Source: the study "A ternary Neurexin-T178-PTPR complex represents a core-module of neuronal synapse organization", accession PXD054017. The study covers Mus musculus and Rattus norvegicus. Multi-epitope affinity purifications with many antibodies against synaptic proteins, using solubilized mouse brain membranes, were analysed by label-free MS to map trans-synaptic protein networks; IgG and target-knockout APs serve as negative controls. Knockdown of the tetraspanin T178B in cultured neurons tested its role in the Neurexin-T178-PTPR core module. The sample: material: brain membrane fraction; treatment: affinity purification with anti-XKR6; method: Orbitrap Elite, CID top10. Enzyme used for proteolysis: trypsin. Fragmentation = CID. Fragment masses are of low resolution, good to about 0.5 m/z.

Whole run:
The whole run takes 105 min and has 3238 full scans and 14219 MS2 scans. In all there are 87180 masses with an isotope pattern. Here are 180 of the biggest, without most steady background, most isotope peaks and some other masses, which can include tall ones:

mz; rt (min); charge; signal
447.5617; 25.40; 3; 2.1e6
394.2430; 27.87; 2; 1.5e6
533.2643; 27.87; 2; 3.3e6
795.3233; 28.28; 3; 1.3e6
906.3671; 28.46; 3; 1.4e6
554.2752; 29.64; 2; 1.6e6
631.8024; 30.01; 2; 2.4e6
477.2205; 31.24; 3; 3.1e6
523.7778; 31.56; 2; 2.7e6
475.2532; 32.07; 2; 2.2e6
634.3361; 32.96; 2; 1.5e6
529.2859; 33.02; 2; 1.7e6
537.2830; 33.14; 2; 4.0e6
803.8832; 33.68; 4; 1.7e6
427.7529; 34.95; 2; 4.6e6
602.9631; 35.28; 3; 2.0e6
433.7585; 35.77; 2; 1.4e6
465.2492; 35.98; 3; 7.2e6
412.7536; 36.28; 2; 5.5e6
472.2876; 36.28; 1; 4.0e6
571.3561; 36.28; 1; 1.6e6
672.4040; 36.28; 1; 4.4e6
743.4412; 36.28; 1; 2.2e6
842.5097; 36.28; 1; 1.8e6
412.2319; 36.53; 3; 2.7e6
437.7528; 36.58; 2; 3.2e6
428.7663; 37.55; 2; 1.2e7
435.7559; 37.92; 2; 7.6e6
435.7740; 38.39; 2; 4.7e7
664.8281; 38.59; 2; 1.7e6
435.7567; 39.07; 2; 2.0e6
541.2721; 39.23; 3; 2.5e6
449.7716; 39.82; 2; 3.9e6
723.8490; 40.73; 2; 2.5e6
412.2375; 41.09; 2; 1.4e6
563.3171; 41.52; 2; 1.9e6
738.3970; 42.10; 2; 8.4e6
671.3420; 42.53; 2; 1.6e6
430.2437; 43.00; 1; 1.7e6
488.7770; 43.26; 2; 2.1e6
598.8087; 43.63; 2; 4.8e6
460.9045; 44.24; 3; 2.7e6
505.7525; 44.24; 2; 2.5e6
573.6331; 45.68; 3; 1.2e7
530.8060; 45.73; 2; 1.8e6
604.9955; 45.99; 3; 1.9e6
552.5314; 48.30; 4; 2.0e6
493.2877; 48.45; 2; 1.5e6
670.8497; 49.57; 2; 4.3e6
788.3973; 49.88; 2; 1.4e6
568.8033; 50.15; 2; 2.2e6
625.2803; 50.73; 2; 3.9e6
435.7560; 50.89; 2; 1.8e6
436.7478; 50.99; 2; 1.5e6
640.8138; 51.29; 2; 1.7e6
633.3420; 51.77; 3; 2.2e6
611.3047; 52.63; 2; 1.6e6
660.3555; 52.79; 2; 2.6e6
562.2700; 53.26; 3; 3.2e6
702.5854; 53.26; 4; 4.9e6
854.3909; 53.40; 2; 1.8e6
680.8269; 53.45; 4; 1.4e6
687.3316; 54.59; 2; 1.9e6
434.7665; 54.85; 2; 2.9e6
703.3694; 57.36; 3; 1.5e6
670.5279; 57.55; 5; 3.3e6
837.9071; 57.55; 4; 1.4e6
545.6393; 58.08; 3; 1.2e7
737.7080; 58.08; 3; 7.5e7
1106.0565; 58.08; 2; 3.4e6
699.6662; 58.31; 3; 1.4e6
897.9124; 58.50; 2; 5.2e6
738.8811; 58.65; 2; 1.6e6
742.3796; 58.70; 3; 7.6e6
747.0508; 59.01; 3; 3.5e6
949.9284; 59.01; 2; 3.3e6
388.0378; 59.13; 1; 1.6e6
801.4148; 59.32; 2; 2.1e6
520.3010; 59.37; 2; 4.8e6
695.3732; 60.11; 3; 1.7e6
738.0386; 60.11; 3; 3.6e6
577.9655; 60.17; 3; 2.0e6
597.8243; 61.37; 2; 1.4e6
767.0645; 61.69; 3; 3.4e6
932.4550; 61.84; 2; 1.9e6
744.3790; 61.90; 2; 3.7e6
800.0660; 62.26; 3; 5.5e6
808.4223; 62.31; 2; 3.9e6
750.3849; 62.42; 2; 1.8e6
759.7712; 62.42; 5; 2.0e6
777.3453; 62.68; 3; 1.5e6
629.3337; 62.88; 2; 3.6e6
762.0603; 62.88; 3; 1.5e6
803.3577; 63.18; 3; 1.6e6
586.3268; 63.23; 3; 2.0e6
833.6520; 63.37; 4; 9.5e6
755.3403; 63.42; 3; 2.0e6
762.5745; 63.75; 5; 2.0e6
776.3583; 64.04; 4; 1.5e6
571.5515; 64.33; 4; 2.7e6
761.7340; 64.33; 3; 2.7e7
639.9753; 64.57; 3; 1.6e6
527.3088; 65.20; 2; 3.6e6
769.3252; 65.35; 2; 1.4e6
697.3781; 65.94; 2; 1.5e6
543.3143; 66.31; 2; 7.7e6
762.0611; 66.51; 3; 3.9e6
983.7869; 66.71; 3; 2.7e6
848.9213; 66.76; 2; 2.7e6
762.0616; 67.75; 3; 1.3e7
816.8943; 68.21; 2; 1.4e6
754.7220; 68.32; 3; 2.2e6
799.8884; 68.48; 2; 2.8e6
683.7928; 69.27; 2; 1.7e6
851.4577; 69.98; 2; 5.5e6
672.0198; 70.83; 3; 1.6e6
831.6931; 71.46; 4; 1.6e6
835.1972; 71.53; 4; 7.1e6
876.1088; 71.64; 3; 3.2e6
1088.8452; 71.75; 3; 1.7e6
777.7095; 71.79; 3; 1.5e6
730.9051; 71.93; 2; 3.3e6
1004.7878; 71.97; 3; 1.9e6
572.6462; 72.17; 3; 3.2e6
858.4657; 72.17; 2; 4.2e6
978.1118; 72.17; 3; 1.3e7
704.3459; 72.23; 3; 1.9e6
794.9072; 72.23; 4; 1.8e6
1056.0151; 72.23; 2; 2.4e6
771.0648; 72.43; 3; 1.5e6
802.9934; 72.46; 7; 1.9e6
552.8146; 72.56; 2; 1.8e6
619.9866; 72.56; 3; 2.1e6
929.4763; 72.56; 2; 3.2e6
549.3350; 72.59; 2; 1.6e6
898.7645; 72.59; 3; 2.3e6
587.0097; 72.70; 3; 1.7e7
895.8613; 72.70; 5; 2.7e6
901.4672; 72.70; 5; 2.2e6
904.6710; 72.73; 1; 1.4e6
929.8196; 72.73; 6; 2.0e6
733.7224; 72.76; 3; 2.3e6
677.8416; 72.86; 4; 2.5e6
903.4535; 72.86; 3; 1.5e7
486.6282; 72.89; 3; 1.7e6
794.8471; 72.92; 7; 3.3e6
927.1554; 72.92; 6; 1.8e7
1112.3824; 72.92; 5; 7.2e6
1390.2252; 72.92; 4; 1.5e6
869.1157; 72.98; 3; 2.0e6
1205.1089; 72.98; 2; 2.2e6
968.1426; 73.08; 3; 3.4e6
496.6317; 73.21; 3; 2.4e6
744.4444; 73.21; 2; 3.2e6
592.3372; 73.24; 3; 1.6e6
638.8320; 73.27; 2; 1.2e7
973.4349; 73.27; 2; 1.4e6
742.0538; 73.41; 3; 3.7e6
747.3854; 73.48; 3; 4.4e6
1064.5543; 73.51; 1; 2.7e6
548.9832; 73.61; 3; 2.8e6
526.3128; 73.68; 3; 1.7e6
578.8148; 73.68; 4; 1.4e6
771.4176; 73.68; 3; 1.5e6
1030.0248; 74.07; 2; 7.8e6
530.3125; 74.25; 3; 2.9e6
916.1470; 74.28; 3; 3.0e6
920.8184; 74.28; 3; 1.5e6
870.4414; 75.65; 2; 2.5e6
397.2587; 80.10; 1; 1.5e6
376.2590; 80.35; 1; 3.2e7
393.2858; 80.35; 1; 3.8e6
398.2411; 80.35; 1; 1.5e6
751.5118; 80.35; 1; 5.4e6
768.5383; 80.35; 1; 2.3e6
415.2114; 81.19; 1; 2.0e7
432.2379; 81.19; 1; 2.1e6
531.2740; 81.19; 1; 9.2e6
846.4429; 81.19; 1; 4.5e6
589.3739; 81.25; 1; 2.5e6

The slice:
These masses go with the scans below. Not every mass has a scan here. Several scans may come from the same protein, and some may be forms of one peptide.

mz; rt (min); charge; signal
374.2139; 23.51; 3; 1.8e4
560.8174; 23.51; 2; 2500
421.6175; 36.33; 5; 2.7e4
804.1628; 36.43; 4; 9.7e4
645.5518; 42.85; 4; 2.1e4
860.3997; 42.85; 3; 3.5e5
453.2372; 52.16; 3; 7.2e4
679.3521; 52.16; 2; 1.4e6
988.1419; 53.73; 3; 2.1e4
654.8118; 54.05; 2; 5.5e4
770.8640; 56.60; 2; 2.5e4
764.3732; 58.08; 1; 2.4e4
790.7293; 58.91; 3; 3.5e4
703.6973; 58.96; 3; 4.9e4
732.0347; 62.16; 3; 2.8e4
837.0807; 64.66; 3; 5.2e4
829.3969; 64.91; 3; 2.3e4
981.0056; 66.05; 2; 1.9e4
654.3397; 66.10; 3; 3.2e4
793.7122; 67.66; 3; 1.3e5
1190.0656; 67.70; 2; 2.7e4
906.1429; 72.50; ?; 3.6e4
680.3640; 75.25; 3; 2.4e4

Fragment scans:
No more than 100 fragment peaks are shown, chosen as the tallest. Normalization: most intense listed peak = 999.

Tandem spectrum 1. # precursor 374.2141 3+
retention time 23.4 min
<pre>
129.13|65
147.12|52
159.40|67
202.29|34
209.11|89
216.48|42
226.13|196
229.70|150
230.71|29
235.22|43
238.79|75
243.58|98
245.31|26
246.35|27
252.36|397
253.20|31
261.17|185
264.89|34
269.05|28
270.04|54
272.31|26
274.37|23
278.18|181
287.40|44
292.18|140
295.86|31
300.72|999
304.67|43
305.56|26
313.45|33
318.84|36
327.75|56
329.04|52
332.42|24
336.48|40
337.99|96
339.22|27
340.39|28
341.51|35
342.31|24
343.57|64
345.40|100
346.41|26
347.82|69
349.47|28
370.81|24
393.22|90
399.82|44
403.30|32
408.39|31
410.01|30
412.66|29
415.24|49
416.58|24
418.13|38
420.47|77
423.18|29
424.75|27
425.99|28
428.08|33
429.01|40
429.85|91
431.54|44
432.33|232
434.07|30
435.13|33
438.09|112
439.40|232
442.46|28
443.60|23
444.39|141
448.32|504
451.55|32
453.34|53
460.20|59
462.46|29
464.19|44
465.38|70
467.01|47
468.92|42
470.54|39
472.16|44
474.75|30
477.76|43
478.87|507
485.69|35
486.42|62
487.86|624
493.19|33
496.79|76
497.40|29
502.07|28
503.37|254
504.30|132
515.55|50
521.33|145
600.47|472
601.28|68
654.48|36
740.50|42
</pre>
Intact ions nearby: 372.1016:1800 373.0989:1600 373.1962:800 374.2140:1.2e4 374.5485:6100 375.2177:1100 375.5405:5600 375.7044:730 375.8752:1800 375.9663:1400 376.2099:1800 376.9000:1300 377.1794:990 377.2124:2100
ID: KPHGTPAWVK, almost certain
Labelled peaks:
b2-NH3+: 209.11
b2+: 226.13
y4++ or b5-H2O++: 252.36
b5++: 261.17
y5++: 300.72
b7++: 345.40
y3+: 432.33
b8++: 438.09
y8-H2O++: 439.40
y8++: 448.32
b9-H2O++: 478.87
b9++: 487.86
y4+: 503.37
b5+: 521.33
y5+: 600.47
y5+ 13C: 601.28

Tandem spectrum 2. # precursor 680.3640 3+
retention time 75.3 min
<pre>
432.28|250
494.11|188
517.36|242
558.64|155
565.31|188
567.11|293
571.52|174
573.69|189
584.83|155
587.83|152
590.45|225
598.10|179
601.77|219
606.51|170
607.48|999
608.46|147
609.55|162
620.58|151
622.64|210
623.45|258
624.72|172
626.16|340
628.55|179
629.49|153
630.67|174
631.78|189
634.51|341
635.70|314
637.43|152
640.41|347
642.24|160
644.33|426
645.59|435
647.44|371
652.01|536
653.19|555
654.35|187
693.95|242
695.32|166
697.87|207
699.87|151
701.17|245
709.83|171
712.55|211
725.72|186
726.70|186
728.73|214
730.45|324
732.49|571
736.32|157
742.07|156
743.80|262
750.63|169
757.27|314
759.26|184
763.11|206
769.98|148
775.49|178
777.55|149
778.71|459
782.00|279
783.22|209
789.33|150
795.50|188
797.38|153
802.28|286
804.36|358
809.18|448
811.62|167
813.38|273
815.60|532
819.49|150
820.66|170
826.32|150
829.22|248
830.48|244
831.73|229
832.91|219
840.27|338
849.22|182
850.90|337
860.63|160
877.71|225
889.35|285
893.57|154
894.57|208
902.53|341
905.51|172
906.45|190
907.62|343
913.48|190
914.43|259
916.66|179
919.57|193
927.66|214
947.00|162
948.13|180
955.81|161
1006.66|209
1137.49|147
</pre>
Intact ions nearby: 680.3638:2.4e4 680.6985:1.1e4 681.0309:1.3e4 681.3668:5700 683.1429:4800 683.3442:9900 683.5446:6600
ID: NLNSFFAIVMGLSNVAVSR, highly likely
Labelled peaks:
y4+: 432.28
y10++: 517.36
y11++: 567.11
b11++: 598.10
y12++: 623.45
y6+: 645.59
y7+: 732.49
b15++: 804.36
b16++: 840.27
y9+: 902.53
b8+: 907.62
b9+: 1006.66

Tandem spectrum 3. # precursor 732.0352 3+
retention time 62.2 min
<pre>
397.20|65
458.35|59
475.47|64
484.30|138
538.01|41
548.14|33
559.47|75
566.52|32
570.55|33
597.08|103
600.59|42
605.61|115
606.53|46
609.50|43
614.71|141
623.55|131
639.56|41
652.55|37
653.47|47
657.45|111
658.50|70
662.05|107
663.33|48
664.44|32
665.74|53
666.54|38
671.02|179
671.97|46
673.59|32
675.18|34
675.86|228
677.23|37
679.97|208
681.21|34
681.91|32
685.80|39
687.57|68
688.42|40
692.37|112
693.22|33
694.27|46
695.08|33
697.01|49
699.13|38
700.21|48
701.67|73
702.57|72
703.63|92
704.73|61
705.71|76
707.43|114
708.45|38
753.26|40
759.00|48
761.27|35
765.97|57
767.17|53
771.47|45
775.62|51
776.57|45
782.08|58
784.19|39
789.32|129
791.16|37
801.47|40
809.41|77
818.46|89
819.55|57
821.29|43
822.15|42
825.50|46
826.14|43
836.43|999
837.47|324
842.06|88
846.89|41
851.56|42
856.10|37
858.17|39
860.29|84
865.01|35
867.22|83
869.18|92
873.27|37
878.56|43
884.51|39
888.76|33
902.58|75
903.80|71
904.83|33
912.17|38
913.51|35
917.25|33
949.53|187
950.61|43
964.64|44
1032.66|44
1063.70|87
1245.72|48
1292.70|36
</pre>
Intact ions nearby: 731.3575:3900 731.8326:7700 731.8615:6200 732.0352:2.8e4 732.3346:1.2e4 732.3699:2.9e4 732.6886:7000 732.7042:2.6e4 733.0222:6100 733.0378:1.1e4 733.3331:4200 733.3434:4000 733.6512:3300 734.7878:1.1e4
ID: SKELTTEIDNNIE[Dehydrated]QISSYK, more likely than not
Labelled peaks:
y3+: 397.20
b4+: 458.35
y4+: 484.30
b5+: 559.47
b11-H2O++ or b11-NH3++: 614.71
b11++: 623.55
b12-H2O++: 671.02
b12++: 679.97
y12++: 703.63
y6-H2O+: 707.43
b7+: 789.32
y14++ or y7-H2O+: 818.46
y7+: 836.43
y7+ 13C: 837.47
y15++: 869.18
b8+: 902.58
y8+: 949.53
y8+ 13C: 950.61
y9+: 1063.70
b11+: 1245.72
y11+: 1292.70

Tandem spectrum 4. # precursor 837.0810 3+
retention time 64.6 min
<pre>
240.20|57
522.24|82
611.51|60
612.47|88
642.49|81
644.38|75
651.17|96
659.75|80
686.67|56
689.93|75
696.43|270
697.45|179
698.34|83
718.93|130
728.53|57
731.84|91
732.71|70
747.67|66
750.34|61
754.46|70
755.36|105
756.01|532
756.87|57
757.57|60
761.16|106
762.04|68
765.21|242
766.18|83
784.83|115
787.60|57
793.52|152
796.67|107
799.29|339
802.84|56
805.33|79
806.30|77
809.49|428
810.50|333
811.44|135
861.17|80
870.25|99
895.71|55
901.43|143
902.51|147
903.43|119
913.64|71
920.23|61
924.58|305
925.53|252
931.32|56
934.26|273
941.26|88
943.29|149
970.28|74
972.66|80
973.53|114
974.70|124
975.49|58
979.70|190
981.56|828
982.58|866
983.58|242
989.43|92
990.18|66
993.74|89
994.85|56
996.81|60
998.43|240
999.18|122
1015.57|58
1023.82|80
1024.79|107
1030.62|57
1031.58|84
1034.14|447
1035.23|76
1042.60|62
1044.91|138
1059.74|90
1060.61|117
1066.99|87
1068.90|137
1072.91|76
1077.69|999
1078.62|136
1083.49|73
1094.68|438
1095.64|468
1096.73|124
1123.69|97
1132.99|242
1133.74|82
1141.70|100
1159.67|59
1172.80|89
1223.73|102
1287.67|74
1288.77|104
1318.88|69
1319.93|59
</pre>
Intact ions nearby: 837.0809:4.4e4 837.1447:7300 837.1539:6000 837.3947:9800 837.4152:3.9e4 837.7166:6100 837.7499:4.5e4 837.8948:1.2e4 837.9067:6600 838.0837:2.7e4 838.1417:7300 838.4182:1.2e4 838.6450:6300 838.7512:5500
ID: DLQSAEKEEQEKLGDIC[Propionamide]FSLR, more likely than not
Labelled peaks:
y4+: 522.24
y5+: 696.43
b7-H2O+: 754.46
b13-H2O++: 756.01
b13++: 765.21
b14++: 793.52
y6+: 809.49
b8+: 901.43
y7+: 924.58
y8+: 981.56
b9+: 1030.62
y9+: 1094.68
b11+: 1287.67

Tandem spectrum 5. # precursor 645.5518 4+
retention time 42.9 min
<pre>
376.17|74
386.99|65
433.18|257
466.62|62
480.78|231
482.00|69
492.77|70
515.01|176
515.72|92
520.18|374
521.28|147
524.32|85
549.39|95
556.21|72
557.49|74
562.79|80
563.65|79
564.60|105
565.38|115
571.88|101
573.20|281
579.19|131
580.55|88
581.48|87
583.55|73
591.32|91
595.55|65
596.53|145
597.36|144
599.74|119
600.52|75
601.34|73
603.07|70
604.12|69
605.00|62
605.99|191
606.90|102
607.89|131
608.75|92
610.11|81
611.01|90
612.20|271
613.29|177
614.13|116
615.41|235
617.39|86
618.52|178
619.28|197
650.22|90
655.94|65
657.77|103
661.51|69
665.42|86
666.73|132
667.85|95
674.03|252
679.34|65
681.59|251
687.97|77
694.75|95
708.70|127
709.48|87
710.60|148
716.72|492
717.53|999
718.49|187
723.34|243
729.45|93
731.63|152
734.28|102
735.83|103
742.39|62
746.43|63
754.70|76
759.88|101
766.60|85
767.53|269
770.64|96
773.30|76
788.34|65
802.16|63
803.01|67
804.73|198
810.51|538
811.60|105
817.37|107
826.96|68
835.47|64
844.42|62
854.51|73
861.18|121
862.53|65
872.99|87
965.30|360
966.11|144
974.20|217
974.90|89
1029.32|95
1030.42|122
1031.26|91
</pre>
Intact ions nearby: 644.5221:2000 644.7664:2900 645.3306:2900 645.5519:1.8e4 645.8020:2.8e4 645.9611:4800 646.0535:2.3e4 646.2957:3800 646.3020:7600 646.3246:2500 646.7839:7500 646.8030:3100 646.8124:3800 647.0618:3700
ID: MSGE[Methyl]C[Carbamidomethyl]APNVSVSVSTSHTTISGGGSR, highly likely
Labelled peaks:
y4+: 376.17
y5+: 433.18
y6+: 520.18
y6+ 13C: 521.28
b5+: 579.19
b6+: 650.22
y14++: 674.03
b14++: 710.60
y15++: 717.53
y8+: 734.28
y17++: 810.51
y9+: 835.47
b8+: 861.18
b17++: 872.99
y20++ or b19-H2O++: 965.30
b19++: 974.20
b20++ or b10-NH3+: 1030.42

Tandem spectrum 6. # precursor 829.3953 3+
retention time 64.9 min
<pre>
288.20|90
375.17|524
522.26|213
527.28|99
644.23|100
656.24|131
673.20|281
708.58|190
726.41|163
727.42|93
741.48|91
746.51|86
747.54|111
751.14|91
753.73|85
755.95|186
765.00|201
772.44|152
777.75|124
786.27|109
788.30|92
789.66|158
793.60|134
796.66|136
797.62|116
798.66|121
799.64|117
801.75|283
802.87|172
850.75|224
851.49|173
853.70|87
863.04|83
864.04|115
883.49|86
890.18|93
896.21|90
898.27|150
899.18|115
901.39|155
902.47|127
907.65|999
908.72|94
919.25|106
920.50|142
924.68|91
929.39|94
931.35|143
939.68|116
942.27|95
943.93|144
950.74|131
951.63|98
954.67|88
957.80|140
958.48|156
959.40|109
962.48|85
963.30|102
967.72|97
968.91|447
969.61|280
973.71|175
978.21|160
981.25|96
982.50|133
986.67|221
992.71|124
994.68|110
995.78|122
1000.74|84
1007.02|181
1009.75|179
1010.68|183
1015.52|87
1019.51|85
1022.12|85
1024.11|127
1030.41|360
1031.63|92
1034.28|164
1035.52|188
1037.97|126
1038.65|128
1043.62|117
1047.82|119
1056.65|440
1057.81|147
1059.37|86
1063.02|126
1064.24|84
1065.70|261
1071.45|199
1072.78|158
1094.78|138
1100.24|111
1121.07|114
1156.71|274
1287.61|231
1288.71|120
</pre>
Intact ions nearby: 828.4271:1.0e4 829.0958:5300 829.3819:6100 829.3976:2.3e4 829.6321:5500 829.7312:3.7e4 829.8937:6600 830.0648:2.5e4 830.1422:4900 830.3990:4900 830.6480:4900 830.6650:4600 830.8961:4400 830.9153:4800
ID: DLQSAEKEEQEKLGDIC[Trioxidation]FSLR, highly likely
Labelled peaks:
y2+: 288.20
y3+: 375.17
y4+: 522.26
b6+ or b11++: 644.23
y5+: 673.20
b12++: 708.58
b13++: 765.00
y6+: 786.27
y13++ or b14++: 793.60
y7+ or b8+: 901.39
b16++: 907.65
y8+: 958.48
y8+ 13C: 959.40
y16++: 986.67
y17++: 1022.12
b9+: 1030.41
b18++: 1056.65
y18++: 1065.70
y9+: 1071.45
b20++: 1156.71
b11+: 1287.61
b11+ 13C: 1288.71

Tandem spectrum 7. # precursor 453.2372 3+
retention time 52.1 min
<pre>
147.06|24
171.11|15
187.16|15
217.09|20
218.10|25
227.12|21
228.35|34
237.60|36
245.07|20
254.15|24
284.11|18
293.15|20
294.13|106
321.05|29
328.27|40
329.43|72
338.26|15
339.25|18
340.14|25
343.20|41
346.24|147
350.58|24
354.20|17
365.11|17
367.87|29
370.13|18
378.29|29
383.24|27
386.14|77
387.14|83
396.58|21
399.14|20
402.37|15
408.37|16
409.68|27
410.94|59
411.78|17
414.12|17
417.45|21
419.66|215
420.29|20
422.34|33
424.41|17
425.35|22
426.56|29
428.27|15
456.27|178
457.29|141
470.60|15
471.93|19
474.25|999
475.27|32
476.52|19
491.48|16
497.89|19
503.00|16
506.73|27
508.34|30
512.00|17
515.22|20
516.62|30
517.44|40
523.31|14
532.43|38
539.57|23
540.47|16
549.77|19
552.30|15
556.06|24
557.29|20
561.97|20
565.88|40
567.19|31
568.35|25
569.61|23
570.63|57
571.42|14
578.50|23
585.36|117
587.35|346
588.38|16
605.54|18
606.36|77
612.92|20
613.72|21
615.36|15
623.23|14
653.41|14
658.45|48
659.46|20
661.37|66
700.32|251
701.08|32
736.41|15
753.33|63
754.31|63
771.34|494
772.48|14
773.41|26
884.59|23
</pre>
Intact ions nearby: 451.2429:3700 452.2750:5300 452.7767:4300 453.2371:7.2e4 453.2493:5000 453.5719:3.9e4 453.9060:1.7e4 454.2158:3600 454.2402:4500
ID: LNDLEDALQQAK, almost certain
Labelled peaks:
y1+: 147.06
y2+: 218.10
y5++: 294.13
b3+: 343.20
y3+: 346.24
y7++: 387.14
b4+: 456.27
y4+: 474.25
y4+ 13C: 475.27
y9++: 508.34
y10++: 565.88
b5+: 585.36
y5+: 587.35
y5+ 13C: 588.38
b11++: 606.36
y6+: 658.45
y6+ 13C: 659.46
b6+: 700.32
b7-H2O+: 753.33
b7+: 771.34
b7+ 13C: 772.48
y7+: 773.41

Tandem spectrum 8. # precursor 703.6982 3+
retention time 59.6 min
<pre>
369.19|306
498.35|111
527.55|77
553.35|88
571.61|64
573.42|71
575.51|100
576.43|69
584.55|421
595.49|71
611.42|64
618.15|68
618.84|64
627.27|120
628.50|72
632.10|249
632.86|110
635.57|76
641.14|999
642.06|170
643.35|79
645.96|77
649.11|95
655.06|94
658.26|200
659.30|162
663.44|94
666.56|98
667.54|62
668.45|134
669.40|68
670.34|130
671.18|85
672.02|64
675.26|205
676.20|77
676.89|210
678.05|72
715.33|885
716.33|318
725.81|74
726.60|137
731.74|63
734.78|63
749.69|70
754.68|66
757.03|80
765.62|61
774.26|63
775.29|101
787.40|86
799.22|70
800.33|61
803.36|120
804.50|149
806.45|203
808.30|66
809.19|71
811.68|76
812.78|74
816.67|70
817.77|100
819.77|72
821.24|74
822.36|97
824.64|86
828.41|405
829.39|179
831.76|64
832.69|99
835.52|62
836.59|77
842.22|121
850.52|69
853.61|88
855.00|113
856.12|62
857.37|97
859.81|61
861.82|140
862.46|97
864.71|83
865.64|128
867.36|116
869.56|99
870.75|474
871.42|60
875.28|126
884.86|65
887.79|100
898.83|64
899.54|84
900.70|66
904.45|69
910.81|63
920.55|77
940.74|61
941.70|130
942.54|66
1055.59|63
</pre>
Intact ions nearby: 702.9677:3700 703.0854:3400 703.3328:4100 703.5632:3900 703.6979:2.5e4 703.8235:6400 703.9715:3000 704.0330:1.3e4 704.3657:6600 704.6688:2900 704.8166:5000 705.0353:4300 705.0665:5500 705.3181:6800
ID: IRPLNSDGSLNLLGC[Carbamidomethyl]EPPR via the M+1 peak, highly likely
Labelled peaks:
y3+: 369.19
y4+: 498.35
b11++: 584.55
b12++: 641.14
y5+: 658.26
b6-H2O+: 663.44
y6+: 715.33
y6+ 13C: 716.33
y7+: 828.41
y7+ 13C: 829.39
b16++: 870.75
y16++: 871.42
y9+: 1055.59

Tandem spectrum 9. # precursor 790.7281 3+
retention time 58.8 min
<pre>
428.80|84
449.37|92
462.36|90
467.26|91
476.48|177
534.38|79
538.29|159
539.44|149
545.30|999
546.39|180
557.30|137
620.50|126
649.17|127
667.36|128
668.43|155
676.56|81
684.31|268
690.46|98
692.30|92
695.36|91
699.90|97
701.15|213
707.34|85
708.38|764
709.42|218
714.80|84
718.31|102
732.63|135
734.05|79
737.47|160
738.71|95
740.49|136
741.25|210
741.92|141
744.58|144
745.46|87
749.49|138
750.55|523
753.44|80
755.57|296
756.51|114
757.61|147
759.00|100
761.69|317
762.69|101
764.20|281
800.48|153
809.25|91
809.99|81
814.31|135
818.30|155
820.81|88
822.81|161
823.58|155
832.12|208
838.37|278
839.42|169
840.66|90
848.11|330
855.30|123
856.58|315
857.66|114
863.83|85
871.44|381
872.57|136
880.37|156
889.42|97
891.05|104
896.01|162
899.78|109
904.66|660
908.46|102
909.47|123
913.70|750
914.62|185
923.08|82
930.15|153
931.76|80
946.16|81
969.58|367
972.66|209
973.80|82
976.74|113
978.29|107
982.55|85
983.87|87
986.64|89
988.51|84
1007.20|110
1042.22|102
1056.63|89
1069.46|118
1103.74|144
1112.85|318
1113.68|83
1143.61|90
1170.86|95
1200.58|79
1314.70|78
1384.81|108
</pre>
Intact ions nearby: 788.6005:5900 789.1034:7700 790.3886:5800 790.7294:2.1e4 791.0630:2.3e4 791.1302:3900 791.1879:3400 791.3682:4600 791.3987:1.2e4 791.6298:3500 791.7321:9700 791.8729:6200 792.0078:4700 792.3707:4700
ID: RLEWVATISGGGGNTYYPDSVK, almost certain
Labelled peaks:
b7++: 428.80
y5+: 545.30
y5+ 13C: 546.39
b10++ or a4+: 557.30
b5+: 684.31
b14++: 699.90
y6+: 708.38
y6+ 13C: 709.42
b6-H2O+: 737.47
b15++: 750.55
b6+: 755.57
b6+ 13C: 756.51
b16++: 832.12
b7+: 856.58
b7+ 13C: 857.66
y7+: 871.44
y7+ 13C: 872.57
b17-H2O++: 904.66
b17++: 913.70
b8+: 969.58
y8+: 972.66
y8+ 13C: 973.80
y19++: 986.64
b9+: 1056.63
b21++: 1112.85
y10+: 1143.61
y11+: 1200.58
y13+: 1314.70

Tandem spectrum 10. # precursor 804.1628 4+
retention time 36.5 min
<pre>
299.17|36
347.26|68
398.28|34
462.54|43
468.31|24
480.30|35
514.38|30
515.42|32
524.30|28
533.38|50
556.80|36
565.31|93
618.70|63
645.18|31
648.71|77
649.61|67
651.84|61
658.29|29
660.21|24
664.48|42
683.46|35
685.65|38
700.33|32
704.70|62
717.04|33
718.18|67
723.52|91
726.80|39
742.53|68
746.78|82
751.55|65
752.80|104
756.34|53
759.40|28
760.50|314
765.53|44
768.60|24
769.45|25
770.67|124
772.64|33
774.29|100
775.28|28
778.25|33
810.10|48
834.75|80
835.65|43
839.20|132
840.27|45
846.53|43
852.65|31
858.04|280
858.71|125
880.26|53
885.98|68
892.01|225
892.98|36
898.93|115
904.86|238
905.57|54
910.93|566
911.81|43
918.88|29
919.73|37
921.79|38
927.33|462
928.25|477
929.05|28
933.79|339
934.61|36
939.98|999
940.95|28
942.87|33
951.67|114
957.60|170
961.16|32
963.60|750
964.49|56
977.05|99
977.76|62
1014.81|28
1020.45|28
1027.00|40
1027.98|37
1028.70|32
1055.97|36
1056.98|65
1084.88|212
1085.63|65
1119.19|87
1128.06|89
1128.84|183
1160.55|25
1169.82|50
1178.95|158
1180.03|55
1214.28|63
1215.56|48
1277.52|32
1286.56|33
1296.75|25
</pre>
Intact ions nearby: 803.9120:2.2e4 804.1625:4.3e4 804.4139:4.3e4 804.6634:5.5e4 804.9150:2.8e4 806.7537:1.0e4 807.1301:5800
ID: VGGLASGTGSATSGGTVGEQSRPGAQ[Deamidated]EQLATKPR, about even; else VGGLASGTGSATSGGTVGEQSRPGAQEQ[Deamidated]LATKPR, less likely
The site of the modification is ambiguous.
Labelled peaks (best match):
b5+: 398.28
y21+++: 723.52
y22+++: 752.80
y14++: 770.67
b19++: 774.29
y15++: 834.75
y25+++: 839.20
y26+++: 858.04
y16++: 898.93
y28+++: 910.93
y17++: 927.33
y30+++: 963.60
y18++: 977.05
y21++: 1084.88
y22-H2O++: 1119.19
b15+: 1160.55
y23++: 1178.95
y12+: 1296.75

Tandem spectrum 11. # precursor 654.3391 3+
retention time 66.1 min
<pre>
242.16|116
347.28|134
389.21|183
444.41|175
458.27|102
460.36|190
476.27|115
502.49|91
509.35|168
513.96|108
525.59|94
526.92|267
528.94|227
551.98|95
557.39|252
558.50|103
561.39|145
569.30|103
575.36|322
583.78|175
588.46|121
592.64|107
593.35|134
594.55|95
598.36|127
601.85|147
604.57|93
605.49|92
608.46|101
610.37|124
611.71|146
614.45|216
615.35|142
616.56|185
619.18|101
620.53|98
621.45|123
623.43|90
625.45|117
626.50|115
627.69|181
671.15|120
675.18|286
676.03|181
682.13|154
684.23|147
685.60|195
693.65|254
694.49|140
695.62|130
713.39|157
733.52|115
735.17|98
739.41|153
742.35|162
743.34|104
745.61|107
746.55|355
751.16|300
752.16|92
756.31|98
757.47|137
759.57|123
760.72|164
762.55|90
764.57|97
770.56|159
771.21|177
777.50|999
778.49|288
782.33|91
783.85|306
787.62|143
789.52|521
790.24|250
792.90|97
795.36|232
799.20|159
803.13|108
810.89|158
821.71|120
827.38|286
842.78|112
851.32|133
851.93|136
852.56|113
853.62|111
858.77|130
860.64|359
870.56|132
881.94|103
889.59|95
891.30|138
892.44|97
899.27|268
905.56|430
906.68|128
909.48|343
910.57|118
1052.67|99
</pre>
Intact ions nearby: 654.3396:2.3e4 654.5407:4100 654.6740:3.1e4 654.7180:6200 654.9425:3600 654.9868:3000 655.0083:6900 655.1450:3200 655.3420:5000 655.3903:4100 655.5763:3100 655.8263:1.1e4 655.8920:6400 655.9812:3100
ID: IQFSVGYNFQESTLTVK, almost certain
Labelled peaks:
b2+: 242.16
y3+: 347.28
b3+: 389.21
b4-H2O+: 458.27
y4+: 460.36
b4+: 476.27
y9++: 526.92
b9++: 528.94
b5-H2O+: 557.39
b5-H2O+ 13C: 558.50
y5+: 561.39
b5+: 575.36
y7+: 777.50
y7+ 13C: 778.49
b7+: 795.36
y15++: 860.64
y8+: 905.56
y8+ 13C: 906.68
b8+: 909.48
b8+ 13C: 910.57
y9+: 1052.67

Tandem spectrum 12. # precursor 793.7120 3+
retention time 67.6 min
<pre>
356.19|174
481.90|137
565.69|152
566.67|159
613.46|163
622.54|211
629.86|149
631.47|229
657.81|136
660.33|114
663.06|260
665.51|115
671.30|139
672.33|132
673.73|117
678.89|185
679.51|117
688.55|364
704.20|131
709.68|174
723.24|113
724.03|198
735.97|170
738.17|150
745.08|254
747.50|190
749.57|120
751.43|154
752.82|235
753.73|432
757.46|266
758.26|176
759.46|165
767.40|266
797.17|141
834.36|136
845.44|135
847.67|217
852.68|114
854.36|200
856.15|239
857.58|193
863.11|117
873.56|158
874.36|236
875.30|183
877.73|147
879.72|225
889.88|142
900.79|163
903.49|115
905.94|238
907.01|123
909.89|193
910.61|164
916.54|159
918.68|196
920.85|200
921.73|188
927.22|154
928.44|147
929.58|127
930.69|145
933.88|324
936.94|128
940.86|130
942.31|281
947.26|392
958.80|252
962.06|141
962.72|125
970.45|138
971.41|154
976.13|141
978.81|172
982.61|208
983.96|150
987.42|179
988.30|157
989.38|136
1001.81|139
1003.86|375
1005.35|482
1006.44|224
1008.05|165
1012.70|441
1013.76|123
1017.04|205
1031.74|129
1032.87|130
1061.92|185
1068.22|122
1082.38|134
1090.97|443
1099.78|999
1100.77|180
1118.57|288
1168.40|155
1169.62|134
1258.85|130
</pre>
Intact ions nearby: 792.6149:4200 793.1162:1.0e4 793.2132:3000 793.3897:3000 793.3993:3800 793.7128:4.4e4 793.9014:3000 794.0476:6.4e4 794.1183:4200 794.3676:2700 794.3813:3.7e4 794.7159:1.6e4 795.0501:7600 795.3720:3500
ID: STGKPTLYNVSLIMSDTGGTC[Propionamide]Y, highly likely
Labelled peaks:
y2+: 356.19
b9++: 481.90
b12++: 631.47
b14++: 753.73
b15++: 797.17
y8+: 874.36
b18++: 933.88
b19++: 962.06
y9+: 1005.35
y9+ 13C: 1006.44
b20++: 1012.70
b21++: 1099.78
y10+: 1118.57

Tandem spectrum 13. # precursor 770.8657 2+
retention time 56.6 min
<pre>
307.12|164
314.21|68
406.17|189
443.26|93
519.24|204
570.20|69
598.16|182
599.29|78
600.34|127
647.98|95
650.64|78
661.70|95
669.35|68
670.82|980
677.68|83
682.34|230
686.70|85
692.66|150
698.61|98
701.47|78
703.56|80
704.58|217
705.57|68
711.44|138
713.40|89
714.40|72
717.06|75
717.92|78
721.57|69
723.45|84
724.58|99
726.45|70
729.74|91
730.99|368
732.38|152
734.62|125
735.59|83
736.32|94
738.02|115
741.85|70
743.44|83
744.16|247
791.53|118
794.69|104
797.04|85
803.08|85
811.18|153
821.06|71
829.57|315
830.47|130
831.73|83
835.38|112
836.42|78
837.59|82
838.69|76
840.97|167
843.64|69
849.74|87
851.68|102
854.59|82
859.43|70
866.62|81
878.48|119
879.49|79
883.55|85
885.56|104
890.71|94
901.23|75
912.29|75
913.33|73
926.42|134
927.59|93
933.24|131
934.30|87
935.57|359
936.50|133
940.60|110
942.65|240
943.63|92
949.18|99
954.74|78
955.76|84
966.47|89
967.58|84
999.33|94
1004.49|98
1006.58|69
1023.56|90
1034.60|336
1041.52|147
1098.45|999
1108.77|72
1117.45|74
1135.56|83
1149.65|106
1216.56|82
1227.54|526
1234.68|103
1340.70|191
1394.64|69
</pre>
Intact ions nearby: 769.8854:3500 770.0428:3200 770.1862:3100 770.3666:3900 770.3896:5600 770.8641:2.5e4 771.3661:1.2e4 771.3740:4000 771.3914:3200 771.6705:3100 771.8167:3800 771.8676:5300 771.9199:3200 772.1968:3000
ID: SILEGS[Formyl]DEYLVC[Carbamidomethyl]K, highly likely
Labelled peaks:
y2+: 307.12
b3+: 314.21
y3+: 406.17
b4+: 443.26
y4+: 519.24
y11++: 670.82
y5+: 682.34
b8+: 859.43
y7+: 926.42
y7+ 13C: 927.59
b9-H2O+: 1004.49
y8+: 1041.52
y9+: 1098.45
b10-H2O+: 1117.45
b10+: 1135.56
b11-H2O+: 1216.56
y10+: 1227.54
b11+: 1234.68
y11+: 1340.70
b12+: 1394.64

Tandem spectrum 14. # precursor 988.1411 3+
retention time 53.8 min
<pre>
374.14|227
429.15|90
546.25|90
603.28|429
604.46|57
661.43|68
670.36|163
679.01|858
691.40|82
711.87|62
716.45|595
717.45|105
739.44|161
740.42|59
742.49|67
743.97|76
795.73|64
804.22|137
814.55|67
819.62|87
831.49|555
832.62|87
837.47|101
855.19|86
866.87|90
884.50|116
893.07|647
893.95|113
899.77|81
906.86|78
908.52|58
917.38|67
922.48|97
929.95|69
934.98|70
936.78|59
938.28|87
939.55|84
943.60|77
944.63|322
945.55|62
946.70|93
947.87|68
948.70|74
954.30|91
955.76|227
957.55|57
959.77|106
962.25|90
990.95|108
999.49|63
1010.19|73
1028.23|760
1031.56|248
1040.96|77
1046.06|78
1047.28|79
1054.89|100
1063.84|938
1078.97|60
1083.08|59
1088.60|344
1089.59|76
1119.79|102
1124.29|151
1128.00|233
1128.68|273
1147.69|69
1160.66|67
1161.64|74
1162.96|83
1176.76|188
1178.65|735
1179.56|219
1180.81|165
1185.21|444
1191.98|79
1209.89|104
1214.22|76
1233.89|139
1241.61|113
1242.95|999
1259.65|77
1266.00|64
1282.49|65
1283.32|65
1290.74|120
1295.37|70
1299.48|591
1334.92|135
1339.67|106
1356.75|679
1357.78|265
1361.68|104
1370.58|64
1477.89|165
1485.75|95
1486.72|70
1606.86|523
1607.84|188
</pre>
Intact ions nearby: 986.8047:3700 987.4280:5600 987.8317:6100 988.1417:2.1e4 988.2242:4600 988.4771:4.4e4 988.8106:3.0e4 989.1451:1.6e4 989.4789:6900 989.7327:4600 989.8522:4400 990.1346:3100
ID: unassigned

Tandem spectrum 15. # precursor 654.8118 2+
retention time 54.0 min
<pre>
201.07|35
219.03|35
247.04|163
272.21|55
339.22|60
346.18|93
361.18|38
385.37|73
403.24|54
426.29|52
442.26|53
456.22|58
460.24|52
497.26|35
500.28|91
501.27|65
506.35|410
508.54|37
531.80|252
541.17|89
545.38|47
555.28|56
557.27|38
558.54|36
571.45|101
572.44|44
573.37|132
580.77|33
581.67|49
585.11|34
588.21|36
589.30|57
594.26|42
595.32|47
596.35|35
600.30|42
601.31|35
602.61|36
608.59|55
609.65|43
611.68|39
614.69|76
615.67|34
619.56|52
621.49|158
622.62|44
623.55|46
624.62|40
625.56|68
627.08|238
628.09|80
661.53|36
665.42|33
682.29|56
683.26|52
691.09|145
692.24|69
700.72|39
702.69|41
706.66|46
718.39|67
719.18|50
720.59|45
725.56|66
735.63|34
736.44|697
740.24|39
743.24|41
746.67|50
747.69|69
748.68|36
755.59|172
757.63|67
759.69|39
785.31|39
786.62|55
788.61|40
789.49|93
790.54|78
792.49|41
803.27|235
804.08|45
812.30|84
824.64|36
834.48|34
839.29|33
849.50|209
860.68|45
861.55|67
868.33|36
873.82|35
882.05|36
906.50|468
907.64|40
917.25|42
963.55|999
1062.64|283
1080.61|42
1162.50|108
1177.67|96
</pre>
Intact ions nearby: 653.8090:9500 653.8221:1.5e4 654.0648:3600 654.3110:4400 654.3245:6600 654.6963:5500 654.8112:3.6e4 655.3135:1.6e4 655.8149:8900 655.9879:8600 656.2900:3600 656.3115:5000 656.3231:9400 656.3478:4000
ID: MDVGGLS[Formyl]DPYVK, highly likely
Labelled peaks:
b2+: 247.04
b3+: 346.18
b4+: 403.24
b5-H2O+: 442.26
b5+: 460.24
y4+: 506.35
y10++: 531.80
a6+: 545.38
b6-H2O+: 555.28
b6+: 573.37
y5+: 621.49
y5+ 13C: 622.62
y6-H2O+: 718.39
y6+: 736.44
b8-H2O+: 785.31
b8+: 803.27
b8+ 13C: 804.08
y7+: 849.50
y8+: 906.50
y8+ 13C: 907.64
y9+: 963.55
y10+: 1062.64
b11+: 1162.50
y11+: 1177.67

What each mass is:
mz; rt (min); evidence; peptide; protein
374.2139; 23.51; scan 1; KPHGTPAWVK; Adgrb1
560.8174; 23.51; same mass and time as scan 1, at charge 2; KPHGTPAWVK; Adgrb1
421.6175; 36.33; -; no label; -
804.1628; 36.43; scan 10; VGGLASGTGSATSGGTVGEQSRPGAQ[Deamidated]EQLATKPR (site uncertain); Gjc2
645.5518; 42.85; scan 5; MSGE[Methyl]C[Carbamidomethyl]APNVSVSVSTSHTTISGGGSR; KRT1 of Homo sapiens (or a close relative), a contaminant
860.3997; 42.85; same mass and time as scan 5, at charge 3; MSGE[Methyl]C[Carbamidomethyl]APNVSVSVSTSHTTISGGGSR; KRT1 of Homo sapiens (or a close relative), a contaminant
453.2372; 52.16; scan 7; LNDLEDALQQAK; KRT1 of Homo sapiens (or a close relative), a contaminant
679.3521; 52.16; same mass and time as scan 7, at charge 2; LNDLEDALQQAK; KRT1 of Homo sapiens (or a close relative), a contaminant
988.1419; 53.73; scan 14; no label; -
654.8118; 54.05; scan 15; MDVGGLS[Formyl]DPYVK; Syt1 (or a close relative)
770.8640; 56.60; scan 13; SILEGS[Formyl]DEYLVC[Carbamidomethyl]K; Ighm
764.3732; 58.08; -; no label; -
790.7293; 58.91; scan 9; RLEWVATISGGGGNTYYPDSVK; Ighv5-9
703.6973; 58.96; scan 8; IRPLNSDGSLNLLGC[Carbamidomethyl]EPPR via the M+1 peak; Cdc42bpb
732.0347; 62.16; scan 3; SKELTTEIDNNIE[Dehydrated]QISSYK (uncertain); KRT10 of Homo sapiens (or a close relative), a contaminant, if the peptide is right
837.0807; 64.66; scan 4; DLQSAEKEEQEKLGDIC[Propionamide]FSLR (uncertain); Syt1, if the peptide is right
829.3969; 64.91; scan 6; DLQSAEKEEQEKLGDIC[Trioxidation]FSLR; Syt1
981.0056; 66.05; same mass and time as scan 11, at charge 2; IQFSVGYNFQESTLTVK; Syt7
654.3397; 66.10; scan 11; IQFSVGYNFQESTLTVK; Syt7
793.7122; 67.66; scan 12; STGKPTLYNVSLIMSDTGGTC[Propionamide]Y; Ighm
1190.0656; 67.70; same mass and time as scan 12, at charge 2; STGKPTLYNVSLIMSDTGGTC[Propionamide]Y; Ighm
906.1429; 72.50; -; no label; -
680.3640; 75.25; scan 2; NLNSFFAIVMGLSNVAVSR; Rapgef4

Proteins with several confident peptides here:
- Scans 5 and 7: 2 peptides of Keratin, type II cytoskeletal 1 (KRT1, P04264, Homo sapiens), a common contaminant. These scans cover residues 444-455 and 493-518 of its 644 residues.
- Scans 6 and 15: 2 peptides of Synaptotagmin-1 (Syt1, P46096, Mus musculus). These scans cover residues 261-281 and 302-313 of its 421 residues. 1 of the peptides could also come from a close relative. Scan 4 may belong here too.
- Scans 12 and 13: 2 peptides of Immunoglobulin heavy constant mu (Ighm, P01872, Mus musculus). These scans cover residues 77-89 and 433-454 of its 454 residues.